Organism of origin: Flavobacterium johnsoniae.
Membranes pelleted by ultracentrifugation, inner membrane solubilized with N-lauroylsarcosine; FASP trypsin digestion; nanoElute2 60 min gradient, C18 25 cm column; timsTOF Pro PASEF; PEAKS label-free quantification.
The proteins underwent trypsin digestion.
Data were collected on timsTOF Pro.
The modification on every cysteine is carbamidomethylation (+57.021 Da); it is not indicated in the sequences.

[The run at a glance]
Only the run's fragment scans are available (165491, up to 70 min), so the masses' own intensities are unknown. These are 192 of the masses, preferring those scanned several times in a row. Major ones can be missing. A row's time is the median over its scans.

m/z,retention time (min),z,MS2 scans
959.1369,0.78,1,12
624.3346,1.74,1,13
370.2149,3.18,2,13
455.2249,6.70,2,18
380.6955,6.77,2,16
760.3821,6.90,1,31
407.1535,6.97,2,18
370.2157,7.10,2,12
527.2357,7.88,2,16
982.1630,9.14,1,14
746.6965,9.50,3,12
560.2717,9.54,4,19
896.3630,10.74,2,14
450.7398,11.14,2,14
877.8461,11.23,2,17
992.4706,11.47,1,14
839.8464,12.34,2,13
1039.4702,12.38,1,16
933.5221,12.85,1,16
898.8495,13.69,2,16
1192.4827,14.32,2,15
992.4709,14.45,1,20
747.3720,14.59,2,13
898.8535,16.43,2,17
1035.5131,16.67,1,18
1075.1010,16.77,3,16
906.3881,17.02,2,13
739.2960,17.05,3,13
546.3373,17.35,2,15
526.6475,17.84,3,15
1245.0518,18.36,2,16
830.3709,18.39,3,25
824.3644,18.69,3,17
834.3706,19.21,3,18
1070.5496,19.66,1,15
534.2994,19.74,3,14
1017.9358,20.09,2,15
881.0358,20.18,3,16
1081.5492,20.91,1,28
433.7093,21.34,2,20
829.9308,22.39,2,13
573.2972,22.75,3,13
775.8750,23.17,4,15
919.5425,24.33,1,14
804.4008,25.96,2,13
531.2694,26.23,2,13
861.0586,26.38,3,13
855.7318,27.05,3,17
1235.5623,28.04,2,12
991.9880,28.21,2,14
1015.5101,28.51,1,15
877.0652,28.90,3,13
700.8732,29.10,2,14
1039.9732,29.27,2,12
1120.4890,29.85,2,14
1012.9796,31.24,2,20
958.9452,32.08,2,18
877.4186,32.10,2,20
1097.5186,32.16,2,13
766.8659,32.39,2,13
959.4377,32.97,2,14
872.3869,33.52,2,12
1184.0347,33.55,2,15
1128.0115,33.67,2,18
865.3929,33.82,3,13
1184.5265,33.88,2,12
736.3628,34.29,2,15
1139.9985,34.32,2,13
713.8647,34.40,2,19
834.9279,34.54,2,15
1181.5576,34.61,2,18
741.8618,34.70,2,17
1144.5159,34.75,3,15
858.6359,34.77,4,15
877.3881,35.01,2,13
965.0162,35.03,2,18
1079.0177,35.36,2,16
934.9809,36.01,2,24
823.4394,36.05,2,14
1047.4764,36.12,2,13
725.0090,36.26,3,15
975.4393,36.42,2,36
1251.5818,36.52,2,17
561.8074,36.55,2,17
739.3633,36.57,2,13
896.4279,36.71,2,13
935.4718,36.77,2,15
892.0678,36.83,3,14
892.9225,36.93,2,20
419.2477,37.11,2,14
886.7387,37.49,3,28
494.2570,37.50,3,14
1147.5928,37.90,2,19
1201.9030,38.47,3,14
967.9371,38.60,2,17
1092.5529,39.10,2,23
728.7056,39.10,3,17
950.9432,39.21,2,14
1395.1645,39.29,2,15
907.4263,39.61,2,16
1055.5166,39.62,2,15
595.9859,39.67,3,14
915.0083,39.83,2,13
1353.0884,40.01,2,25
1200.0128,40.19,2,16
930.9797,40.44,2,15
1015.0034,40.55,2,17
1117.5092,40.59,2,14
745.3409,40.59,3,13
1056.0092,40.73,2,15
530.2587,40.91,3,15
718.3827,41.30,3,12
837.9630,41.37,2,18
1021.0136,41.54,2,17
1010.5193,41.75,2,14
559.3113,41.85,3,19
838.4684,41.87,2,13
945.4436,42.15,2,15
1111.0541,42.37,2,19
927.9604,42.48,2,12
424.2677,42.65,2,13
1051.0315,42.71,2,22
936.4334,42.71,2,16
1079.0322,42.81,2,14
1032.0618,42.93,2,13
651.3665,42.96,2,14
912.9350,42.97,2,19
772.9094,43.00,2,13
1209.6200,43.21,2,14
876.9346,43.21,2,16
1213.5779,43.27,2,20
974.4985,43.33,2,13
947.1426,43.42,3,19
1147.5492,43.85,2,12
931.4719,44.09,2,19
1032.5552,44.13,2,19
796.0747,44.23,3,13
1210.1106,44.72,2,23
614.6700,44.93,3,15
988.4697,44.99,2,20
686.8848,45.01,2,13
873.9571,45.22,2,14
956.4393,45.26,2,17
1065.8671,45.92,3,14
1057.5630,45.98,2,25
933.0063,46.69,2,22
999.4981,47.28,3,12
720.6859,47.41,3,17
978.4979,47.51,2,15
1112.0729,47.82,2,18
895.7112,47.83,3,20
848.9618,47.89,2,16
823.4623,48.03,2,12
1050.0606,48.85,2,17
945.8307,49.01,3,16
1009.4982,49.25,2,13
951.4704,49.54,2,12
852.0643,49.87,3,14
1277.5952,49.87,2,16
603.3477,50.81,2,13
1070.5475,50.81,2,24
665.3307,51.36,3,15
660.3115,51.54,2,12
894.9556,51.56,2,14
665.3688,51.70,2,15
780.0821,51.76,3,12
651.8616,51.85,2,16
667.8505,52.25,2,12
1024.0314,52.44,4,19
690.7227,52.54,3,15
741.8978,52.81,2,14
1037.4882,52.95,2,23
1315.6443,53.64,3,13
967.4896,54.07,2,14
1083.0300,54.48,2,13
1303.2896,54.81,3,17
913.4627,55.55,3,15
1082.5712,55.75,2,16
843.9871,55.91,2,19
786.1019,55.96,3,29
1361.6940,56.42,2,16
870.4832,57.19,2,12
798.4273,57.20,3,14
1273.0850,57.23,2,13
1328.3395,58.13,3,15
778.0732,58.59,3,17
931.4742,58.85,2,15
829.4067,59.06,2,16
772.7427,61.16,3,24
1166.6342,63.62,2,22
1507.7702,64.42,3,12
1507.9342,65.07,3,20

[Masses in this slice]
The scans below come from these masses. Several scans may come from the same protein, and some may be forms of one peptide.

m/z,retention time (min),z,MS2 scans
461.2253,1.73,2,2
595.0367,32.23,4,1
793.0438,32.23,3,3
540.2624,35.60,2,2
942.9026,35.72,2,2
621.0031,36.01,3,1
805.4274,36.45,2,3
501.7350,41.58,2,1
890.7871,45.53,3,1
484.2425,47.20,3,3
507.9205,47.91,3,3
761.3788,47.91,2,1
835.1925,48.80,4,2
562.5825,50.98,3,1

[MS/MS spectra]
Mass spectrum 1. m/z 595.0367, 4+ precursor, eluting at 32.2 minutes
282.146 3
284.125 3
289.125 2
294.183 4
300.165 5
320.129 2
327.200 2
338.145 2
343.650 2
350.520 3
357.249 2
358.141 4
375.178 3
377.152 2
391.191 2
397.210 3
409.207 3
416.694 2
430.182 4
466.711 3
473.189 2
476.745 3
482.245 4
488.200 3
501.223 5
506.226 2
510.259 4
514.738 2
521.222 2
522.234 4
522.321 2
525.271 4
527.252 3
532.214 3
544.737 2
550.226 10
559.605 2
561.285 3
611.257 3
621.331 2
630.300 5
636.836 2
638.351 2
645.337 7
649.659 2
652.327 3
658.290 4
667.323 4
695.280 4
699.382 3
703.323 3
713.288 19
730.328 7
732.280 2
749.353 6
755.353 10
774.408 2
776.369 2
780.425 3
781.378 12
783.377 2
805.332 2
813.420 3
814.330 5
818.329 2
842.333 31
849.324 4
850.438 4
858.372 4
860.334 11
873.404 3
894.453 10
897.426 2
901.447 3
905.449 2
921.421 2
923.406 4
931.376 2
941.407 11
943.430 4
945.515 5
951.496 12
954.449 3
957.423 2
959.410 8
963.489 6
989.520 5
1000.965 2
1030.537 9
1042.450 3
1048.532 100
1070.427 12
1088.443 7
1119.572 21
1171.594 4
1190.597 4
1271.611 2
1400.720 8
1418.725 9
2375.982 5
Possible peptides:
1. ETAEHYEVEVAAPGLEKDDFK [almost certain, 99%]
Marked peaks:
284.125  b3-H2O
294.183  y2
338.145  int(AEH)
391.191  y6^2
397.210  int(PGLE)
409.207  y3
488.200  int(EKDD)
506.226  y4-H2O
521.222  int(YEVE)
544.737  b9^2
550.226  b5-H2O
636.836  y12-NH3^2
645.337  y12^2
649.659  y17^3
652.327  y5
713.288  b6-H2O
781.378  y6
842.333  b7-H2O
860.334  b7
894.453  y7
905.449  y16^2
941.407  b8-H2O
951.496  y8
959.410  b8
1030.537  y9-H2O
1048.532  y9
1070.427  b9-H2O
1088.443  b9
1119.572  y10
1190.597  y11
1400.720  y13-H2O
1418.725  y13

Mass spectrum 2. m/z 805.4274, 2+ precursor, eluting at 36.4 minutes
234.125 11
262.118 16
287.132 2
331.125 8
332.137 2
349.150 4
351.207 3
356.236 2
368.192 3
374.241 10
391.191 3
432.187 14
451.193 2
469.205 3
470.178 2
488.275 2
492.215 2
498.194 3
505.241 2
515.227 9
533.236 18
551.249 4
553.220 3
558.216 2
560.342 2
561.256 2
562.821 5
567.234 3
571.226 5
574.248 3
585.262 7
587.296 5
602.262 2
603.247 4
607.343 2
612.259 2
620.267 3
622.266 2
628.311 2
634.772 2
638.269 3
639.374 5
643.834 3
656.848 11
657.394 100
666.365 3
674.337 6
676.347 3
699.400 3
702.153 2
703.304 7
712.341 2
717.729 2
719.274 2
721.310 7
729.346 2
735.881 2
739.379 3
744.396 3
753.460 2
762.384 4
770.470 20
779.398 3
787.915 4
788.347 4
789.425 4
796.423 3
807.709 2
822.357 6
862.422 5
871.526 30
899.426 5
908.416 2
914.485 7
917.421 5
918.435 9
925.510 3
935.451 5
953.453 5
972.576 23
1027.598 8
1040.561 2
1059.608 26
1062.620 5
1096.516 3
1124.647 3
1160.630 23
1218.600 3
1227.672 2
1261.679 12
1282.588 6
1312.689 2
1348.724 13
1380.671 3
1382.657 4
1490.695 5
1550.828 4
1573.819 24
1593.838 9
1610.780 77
Possible peptides:
1. NFSTTSTTLPSVNIK [almost certain, 99%]
Marked peaks:
234.125  a2
262.118  b2
349.150  b3
374.241  y3
432.187  b4-H2O
533.236  b5-H2O
551.249  b5
560.342  y5
620.267  b6-H2O
638.269  b6
639.374  y6-H2O
657.394  y6
666.365  y13-NH3^2
721.310  b7-H2O
753.460  y7-NH3
770.470  y7
796.423  precursor-H2O^2
822.357  b8-H2O
871.526  y8
935.451  b9-H2O
953.453  b9
972.576  y9
1059.608  y10
1160.630  y11
1218.600  b12-H2O
1261.679  y12
1348.724  y13

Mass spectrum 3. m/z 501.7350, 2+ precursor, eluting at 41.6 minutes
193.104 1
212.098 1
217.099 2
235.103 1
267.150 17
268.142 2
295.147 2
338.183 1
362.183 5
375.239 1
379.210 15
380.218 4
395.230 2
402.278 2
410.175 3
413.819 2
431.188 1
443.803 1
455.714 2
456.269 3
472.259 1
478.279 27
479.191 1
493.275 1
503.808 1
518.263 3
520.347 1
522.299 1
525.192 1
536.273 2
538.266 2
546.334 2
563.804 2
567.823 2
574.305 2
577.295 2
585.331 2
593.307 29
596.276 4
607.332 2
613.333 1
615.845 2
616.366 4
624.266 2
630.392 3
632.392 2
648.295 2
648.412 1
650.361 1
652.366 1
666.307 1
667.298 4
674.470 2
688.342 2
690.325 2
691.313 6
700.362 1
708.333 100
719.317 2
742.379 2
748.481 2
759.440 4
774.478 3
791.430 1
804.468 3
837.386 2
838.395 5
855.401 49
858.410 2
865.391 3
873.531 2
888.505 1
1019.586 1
Possible peptides:
1. FFDDVFGR [almost certain, 99%]
Marked peaks:
267.150  a2
295.147  b2
362.183  y3-NH3
379.210  y3
410.175  b3
478.279  y4
593.307  y5
596.276  a5
624.266  b5
690.325  y6-H2O
691.313  y6-NH3
708.333  y6
837.386  y7-H2O
855.401  y7

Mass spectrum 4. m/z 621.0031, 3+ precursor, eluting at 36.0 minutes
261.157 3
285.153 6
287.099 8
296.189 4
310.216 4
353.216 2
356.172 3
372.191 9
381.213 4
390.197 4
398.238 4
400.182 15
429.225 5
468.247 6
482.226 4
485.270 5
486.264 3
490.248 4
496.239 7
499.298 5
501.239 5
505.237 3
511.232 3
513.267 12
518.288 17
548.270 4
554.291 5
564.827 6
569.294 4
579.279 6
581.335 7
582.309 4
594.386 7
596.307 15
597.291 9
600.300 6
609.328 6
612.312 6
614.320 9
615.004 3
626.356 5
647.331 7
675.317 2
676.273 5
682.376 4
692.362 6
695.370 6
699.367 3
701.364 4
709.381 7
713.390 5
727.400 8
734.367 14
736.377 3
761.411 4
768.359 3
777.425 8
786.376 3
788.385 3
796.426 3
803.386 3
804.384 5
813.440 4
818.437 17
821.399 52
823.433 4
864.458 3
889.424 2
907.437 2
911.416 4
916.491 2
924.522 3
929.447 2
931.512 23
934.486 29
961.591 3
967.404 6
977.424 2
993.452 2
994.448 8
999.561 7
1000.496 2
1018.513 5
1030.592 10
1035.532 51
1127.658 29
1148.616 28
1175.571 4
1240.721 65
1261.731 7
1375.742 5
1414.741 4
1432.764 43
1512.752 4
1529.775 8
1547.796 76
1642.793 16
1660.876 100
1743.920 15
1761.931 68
Possible peptides:
1. VTLDGNLLTISSEKENK [almost certain, 99%]
Marked peaks:
261.157  y2
287.099  int(DGN)
372.191  y3-H2O
390.197  y3
398.238  int(GNLL)
400.182  int(LDGN)
468.247  b5-H2O
518.288  y4
600.300  b6
615.004  precursor-H2O^3
647.331  y5
695.370  b7-H2O
713.390  b7
727.400  b14-H2O^2
734.367  y6
803.386  y7-H2O
804.384  y7-NH3
821.399  y7
934.486  y8
1018.513  y9-NH3
1035.532  y9
1148.616  y10
1375.742  y12
1414.741  y13-H2O
1432.764  y13
1529.775  y14-H2O
1547.796  y14
1660.876  y15
1743.920  y16-H2O
1761.931  y16

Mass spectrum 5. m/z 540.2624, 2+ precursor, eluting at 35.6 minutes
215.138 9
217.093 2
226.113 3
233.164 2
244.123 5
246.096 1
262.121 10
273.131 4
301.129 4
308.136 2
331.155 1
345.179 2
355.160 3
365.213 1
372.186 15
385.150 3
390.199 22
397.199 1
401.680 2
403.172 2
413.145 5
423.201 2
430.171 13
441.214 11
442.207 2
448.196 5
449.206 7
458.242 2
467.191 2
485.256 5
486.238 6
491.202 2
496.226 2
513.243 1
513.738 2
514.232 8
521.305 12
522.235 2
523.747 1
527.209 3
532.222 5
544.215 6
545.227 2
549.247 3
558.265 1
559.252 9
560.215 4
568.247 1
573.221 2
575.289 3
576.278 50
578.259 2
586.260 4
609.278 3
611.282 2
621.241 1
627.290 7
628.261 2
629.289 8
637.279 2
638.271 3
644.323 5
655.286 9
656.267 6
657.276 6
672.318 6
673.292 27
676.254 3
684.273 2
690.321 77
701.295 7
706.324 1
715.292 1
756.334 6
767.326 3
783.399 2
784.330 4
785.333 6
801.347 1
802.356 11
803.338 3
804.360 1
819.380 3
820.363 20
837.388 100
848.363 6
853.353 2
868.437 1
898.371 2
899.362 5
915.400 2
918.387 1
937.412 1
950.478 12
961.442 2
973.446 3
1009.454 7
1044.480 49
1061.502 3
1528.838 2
Possible peptides:
1. ELFNWENK [almost certain, 99%]
Marked peaks:
215.138  a2
262.121  int(FN)
301.129  int(NW)
372.186  b3-H2O
390.199  b3
430.171  int(NWE)
448.196  int(FNW)
486.238  b4-H2O
544.215  int(NWEN)
558.265  y4-H2O
559.252  y4-NH3
576.278  y4
672.318  b5-H2O
673.292  b5-NH3
690.321  b5
801.347  b6-H2O
802.356  b6-NH3
819.380  b6
820.363  y6-NH3
837.388  y6
915.400  b7-H2O
950.478  y7

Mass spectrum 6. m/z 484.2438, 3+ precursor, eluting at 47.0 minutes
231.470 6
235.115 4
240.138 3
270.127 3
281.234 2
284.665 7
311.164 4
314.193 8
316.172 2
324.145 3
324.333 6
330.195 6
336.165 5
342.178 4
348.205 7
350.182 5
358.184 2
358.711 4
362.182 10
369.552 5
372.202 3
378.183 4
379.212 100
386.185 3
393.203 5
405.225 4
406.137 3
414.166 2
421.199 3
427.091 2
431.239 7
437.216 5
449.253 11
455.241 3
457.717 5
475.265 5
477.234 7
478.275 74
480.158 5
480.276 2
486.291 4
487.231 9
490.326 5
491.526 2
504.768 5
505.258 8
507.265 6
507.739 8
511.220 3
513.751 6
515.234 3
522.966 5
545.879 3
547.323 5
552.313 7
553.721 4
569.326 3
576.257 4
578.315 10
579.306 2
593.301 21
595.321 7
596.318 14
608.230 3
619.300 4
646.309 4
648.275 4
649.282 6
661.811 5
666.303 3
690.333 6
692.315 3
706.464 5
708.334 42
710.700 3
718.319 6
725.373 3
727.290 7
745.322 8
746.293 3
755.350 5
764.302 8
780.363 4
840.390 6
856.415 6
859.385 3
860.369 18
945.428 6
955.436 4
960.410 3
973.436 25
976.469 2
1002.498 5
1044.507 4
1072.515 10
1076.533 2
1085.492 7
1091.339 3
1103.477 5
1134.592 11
Relative to scan 3, this peptide measures about 448.25 Da heavier. The peaks in common include that scan's y3, y4, y5 and y6. Shifted by that mass: scan 3's b5 to 1072.515 (b9 here).
Possible peptides:
1. LPHTFFDDVFGR [almost certain, 99%]
Marked peaks:
330.195  b3-H2O
348.205  b3
362.182  y3-NH3
372.202  b6^2
379.212  y3
386.185  int(HTF)
431.239  b4-H2O
449.253  b4
478.275  y4
487.231  b8^2
511.220  int(TFFD)
578.315  b5-H2O
593.301  y5
596.318  b5
690.333  y6-H2O
708.334  y6
725.373  b6-H2O
840.390  b7-H2O
955.436  b8-H2O
973.436  b8
1072.515  b9
1085.492  y9-H2O

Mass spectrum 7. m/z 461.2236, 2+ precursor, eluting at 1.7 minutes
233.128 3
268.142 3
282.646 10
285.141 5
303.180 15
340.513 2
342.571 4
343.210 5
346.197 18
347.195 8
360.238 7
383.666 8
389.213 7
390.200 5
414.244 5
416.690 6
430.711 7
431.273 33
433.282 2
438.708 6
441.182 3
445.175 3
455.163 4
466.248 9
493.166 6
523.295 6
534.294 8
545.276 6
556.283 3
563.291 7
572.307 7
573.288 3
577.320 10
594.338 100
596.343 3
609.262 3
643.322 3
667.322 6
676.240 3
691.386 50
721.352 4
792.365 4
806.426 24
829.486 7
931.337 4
Possible peptides:
1. DDPYAGRK [almost certain, 99%]
Marked peaks:
343.210  y3-NH3
346.197  y6^2
360.238  y3
414.244  y4-NH3
431.273  y4
577.320  y5-NH3
594.338  y5
691.386  y6
806.426  y7

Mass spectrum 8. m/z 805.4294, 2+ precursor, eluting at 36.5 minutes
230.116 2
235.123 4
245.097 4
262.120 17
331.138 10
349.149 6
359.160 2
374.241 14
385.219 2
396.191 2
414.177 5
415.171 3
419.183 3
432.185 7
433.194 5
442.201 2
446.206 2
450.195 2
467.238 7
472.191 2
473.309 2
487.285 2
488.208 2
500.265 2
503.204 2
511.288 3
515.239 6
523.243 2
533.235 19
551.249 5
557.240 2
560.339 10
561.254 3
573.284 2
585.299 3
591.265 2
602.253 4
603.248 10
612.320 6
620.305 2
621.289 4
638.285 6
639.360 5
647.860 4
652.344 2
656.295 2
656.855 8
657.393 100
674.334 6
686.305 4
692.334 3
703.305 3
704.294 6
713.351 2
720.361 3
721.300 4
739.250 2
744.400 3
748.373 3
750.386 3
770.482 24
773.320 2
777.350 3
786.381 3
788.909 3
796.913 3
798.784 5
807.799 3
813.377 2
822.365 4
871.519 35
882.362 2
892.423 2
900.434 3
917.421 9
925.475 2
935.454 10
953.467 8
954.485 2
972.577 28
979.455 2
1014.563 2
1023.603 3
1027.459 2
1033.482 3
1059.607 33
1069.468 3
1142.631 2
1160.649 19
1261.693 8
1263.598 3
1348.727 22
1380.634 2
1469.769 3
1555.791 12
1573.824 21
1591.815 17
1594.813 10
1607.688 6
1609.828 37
Same precursor as scan 2 and at about the same time. Shared peaks include that scan's y6, y7, y8, y9, y10, y11, y12 and y13.
Possible peptides:
1. NFSTTSTTLPSVNIK [almost certain, 99%]
Marked peaks:
262.120  b2
331.138  b3-H2O
349.149  b3
374.241  y3
432.185  b4-H2O
450.195  b4
473.309  y4
511.288  int(PSVNI)
533.235  b5-H2O
551.249  b5
560.339  y5
638.285  b6
657.393  y6
770.482  y7
796.913  precursor-NH3^2
822.365  b8-H2O
871.519  y8
935.454  b9-H2O
953.467  b9
972.577  y9
1033.482  b10-NH3
1059.607  y10
1142.631  y11-H2O
1160.649  y11
1261.693  y12
1348.727  y13

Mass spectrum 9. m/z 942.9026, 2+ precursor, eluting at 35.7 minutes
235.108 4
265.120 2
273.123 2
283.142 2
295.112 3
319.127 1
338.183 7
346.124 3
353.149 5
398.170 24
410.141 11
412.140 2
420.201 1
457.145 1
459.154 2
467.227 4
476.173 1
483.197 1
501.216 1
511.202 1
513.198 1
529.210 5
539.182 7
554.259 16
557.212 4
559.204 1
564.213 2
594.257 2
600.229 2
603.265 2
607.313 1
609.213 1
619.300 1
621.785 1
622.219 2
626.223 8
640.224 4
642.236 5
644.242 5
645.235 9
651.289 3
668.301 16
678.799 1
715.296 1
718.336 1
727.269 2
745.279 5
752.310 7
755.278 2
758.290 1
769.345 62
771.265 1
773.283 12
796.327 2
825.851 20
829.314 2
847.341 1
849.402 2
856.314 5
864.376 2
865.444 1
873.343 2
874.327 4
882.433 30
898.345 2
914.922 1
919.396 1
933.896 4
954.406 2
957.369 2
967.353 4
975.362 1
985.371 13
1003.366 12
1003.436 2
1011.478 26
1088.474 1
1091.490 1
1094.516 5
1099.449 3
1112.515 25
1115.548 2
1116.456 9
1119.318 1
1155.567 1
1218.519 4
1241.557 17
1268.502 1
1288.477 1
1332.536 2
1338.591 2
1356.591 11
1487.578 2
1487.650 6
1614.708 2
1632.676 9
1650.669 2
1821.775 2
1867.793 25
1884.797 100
Possible peptides:
1. SFYMDETEITNSEYR [almost certain, 99%]
Marked peaks:
235.108  b2
295.112  int(YM)
338.183  y2
346.124  int(DET)
398.170  b3
410.141  int(YMD)
467.227  y3
501.216  a4
511.202  b4-H2O
529.210  b4
539.182  int(YMDE)
554.259  y4
626.223  b5-H2O
644.242  b5
668.301  y5
678.799  y11^2
752.310  y6-NH3
755.278  b6-H2O
769.345  y6
773.283  b6
825.851  y13^2
856.314  b7-H2O
874.327  b7
882.433  y7
933.896  precursor-H2O^2
985.371  b8-H2O
1003.366  b8
1011.478  y8
1094.516  y9-H2O
1112.515  y9
1116.456  b9
1241.557  y10
1338.591  y11-H2O
1356.591  y11
1487.650  y12
1632.676  y13-H2O
1650.669  y13
1884.797  precursor

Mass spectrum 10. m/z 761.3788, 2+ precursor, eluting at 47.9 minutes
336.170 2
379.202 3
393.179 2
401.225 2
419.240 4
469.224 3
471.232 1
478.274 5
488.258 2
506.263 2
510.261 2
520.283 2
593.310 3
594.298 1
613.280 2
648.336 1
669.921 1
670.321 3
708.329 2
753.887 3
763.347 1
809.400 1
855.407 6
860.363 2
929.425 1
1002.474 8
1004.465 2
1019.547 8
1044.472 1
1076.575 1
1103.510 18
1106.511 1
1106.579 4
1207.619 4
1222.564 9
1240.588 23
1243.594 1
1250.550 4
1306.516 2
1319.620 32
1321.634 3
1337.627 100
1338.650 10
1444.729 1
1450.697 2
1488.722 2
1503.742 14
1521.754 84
Relative to scan 6, this peptide measures about 71.03 Da heavier. Recurring here: scan 6's y3, y4, y5 and y6. Shifted by that mass: that scan's b3 to 419.240 (b4 here), b4 to 520.283 (b5 here), b8 to 1044.472 (b9 here).
Possible peptides:
1. ALPHTFFDDVFGR [almost certain, 99%]
Marked peaks:
379.202  y3
401.225  b4-H2O
419.240  b4
478.274  y4
520.283  b5
593.310  y5
708.329  y6
855.407  y7
1002.474  y8
1044.472  b9
1103.510  y9
1222.564  y10-H2O
1240.588  y10
1319.620  y11-H2O
1337.627  y11
1450.697  y12

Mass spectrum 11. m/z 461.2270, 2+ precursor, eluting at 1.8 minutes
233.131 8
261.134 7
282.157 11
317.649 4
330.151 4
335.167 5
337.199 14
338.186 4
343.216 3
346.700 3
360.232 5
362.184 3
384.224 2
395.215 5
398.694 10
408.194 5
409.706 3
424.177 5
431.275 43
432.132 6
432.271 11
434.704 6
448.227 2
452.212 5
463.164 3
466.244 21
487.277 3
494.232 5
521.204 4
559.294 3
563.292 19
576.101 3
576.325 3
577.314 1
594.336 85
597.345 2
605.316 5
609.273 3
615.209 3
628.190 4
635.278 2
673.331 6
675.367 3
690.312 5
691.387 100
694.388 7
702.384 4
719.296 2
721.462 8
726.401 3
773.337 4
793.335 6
The same precursor as scan 7 and at about the same time. Recurring here: that scan's y3, y4, y5 and y6.
Possible peptides:
1. DDPYAGRK [almost certain, 99%]
Marked peaks:
360.232  y3
431.275  y4
448.227  int(YAGR)
452.212  precursor-H2O^2
577.314  y5-NH3
594.336  y5
691.387  y6

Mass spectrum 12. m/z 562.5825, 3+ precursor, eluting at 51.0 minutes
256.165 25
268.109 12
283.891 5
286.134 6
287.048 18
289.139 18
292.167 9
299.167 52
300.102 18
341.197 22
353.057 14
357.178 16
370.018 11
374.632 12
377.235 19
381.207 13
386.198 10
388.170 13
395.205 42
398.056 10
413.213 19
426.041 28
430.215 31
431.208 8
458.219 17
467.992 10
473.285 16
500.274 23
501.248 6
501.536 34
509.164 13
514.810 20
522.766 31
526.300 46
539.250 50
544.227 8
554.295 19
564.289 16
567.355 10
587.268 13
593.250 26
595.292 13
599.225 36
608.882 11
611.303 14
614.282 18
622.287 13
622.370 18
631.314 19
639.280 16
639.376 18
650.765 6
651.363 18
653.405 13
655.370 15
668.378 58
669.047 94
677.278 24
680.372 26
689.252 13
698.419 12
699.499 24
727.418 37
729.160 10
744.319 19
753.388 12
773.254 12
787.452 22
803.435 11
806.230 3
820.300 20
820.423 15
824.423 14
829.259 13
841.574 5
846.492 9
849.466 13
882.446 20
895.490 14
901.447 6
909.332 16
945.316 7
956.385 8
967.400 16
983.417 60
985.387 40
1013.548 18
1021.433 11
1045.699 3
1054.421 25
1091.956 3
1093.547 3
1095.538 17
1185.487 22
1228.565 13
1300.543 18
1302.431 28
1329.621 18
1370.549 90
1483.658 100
Possible peptides:
1. GGSIADYAFNDSEPDK [about even, 60%]
Marked peaks:
386.198  b5
593.250  y10^2
650.765  y11^2
677.278  y12-H2O^2
1185.487  y10
1300.543  y11

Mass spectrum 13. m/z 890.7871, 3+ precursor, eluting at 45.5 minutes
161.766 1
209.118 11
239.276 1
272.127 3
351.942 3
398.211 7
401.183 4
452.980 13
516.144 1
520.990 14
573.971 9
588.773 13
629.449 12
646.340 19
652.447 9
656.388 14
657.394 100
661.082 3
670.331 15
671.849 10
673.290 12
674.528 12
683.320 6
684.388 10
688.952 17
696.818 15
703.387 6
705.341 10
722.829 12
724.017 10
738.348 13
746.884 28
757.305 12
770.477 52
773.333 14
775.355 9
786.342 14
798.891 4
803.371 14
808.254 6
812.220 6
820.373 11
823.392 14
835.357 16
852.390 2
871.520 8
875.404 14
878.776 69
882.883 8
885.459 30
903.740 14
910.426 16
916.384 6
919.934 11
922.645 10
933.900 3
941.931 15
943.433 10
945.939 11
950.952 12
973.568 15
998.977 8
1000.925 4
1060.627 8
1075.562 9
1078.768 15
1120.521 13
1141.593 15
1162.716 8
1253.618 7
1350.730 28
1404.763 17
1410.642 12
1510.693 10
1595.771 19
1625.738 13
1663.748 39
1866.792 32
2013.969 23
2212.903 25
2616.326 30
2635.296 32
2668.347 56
Possible peptides:
1. ELFNWENKNFSTTSTTLPSVNIK [about even, 45%]
Marked peaks:
657.394  y6
673.290  b5-NH3
696.818  b11-NH3^2
705.341  b11^2
770.477  y7
871.520  y8
916.384  b7-NH3
941.931  b16-H2O^2
950.952  b16^2
998.977  b17-NH3^2
1075.562  y19-NH3^2
1253.618  b22-H2O^2
1510.693  b12
2013.969  b17

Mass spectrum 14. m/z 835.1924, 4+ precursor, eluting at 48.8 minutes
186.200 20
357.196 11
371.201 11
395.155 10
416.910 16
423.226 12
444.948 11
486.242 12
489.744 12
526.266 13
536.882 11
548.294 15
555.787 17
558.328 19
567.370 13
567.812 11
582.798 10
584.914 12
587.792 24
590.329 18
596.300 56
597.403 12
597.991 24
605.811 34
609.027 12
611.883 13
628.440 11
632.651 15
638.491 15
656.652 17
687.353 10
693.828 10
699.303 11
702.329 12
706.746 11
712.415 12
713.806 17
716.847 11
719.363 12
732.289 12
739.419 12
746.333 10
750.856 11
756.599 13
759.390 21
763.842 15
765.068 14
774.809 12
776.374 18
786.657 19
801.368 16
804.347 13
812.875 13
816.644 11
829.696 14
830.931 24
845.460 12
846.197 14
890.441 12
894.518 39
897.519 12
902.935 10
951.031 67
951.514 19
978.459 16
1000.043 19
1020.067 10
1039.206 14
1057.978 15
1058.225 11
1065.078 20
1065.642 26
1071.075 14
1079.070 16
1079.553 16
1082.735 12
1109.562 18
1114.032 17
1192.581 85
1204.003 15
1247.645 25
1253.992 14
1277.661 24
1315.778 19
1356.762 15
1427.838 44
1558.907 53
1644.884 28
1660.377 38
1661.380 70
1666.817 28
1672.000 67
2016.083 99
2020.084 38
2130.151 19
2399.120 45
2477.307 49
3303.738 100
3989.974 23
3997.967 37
Possible peptides: no reliable match

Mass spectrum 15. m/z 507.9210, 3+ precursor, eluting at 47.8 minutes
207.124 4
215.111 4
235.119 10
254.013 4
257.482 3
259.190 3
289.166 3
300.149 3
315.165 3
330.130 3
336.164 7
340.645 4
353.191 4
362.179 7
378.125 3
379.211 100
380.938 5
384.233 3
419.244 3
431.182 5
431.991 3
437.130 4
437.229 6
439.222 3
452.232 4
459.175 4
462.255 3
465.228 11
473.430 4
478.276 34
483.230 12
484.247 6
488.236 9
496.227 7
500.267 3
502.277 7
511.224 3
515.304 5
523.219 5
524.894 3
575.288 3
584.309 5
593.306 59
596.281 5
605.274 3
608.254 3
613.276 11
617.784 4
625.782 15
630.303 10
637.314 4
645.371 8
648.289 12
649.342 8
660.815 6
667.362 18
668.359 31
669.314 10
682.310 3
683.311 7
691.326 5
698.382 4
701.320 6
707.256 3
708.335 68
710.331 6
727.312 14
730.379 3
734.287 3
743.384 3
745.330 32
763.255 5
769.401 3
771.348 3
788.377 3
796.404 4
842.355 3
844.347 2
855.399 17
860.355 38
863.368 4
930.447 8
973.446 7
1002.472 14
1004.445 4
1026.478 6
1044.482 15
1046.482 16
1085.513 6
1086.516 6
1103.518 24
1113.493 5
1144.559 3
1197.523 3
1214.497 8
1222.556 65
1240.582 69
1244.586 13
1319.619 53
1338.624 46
Same neutral mass as scan 10, at another charge and at about the same time. Shared peaks include that scan's y3, y4, y5, y6, y7, y8, y9 and y10.
Possible peptides:
1. ALPHTFFDDVFGR [almost certain, 99%]
Marked peaks:
207.124  int(PH-CO)
215.111  y2-NH3
235.119  int(PH)
330.130  int(DDV)
362.179  y3-NH3
379.211  y3
419.244  b4
465.228  b8^2
478.276  y4
484.247  y12^3
502.277  b5-H2O
511.224  int(TFFD)
575.288  y5-H2O
593.306  y5
630.303  int(PHTFF)
649.342  b6-H2O
660.815  y11-NH3^2
667.362  b6
669.314  y11^2
708.335  y6
745.330  int(PHTFFD)
796.404  b7-H2O
855.399  y7
1002.472  y8
1026.478  b9-H2O
1044.482  b9
1085.513  y9-H2O
1086.516  y9-H2O 13C
1103.518  y9
1222.556  y10-H2O
1240.582  y10
1319.619  y11-H2O

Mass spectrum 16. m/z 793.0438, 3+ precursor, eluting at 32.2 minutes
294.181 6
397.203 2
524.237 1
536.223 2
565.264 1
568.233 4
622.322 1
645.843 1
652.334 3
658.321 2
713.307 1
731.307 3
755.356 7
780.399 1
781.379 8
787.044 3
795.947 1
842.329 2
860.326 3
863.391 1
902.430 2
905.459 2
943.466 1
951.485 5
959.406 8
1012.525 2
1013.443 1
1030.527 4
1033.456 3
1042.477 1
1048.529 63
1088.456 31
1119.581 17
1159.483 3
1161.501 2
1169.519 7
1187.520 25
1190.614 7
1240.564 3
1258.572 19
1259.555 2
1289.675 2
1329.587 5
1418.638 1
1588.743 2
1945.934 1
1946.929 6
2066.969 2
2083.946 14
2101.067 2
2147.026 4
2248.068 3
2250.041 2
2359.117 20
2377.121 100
Same neutral mass as scan 1, in a different charge state and at about the same time. The peaks in common include that scan's y2, y5, y6, y8, y9, y10, y11 and y16^2.
Possible peptides:
1. ETAEHYEVEVAAPGLEKDDFK [almost certain, 99%]
Marked peaks:
294.181  y2
524.237  y4
568.233  b5
652.334  y5
731.307  b6
781.379  y6
787.044  precursor-H2O^3
842.329  b7-H2O
860.326  b7
863.391  b16^2
905.459  y16^2
951.485  y8
959.406  b8
1030.527  y9-H2O
1033.456  b19-H2O^2
1042.477  b19^2
1048.529  y9
1088.456  b9
1119.581  y10
1169.519  b10-H2O
1187.520  b10
1190.614  y11
1240.564  b11-H2O
1258.572  b11
1289.675  y12
1329.587  b12
1946.929  y17
2083.946  b19
2147.026  y19
2248.068  y20
2377.121  precursor

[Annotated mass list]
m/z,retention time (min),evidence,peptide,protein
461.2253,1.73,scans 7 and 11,DDPYAGRK,gldK
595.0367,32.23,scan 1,ETAEHYEVEVAAPGLEKDDFK,Response regulator receiver protein (A5FDF8)
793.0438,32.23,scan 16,ETAEHYEVEVAAPGLEKDDFK,Response regulator receiver protein (A5FDF8)
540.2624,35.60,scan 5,ELFNWENK,Response regulator receiver protein (A5FDF8)
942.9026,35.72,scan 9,SFYMDETEITNSEYR,gldK
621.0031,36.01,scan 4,VTLDGNLLTISSEKENK,Response regulator receiver protein (A5FDF8)
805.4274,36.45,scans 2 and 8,NFSTTSTTLPSVNIK,Response regulator receiver protein (A5FDF8)
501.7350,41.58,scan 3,FFDDVFGR,Response regulator receiver protein (A5FDF8)
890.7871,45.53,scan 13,ELFNWENKNFSTTSTTLPSVNIK (only a guess),"Response regulator receiver protein (A5FDF8), if the peptide is right"
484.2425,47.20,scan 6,LPHTFFDDVFGR,Response regulator receiver protein (A5FDF8)
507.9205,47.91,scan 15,ALPHTFFDDVFGR,Response regulator receiver protein (A5FDF8)
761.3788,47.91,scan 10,ALPHTFFDDVFGR,Response regulator receiver protein (A5FDF8)
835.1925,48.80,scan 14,not assigned,-
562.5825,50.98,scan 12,GGSIADYAFNDSEPDK (uncertain),"gldK, if the peptide is right"

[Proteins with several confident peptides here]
- Scans 1, 2, 3, 4, 5, 6, 8, 10, 15 and 16: 7 peptides of Response regulator receiver protein (Fjoh_3751, A5FDF8). These scans cover residues 13-86 of its 150 residues. Scan 13 may belong here too.
- Scans 7, 9 and 11: 2 peptides of GldK (gldK, Q5EGM5). These scans cover residues 74-88 and 156-163 of its 464 residues. Scan 12 may belong here too.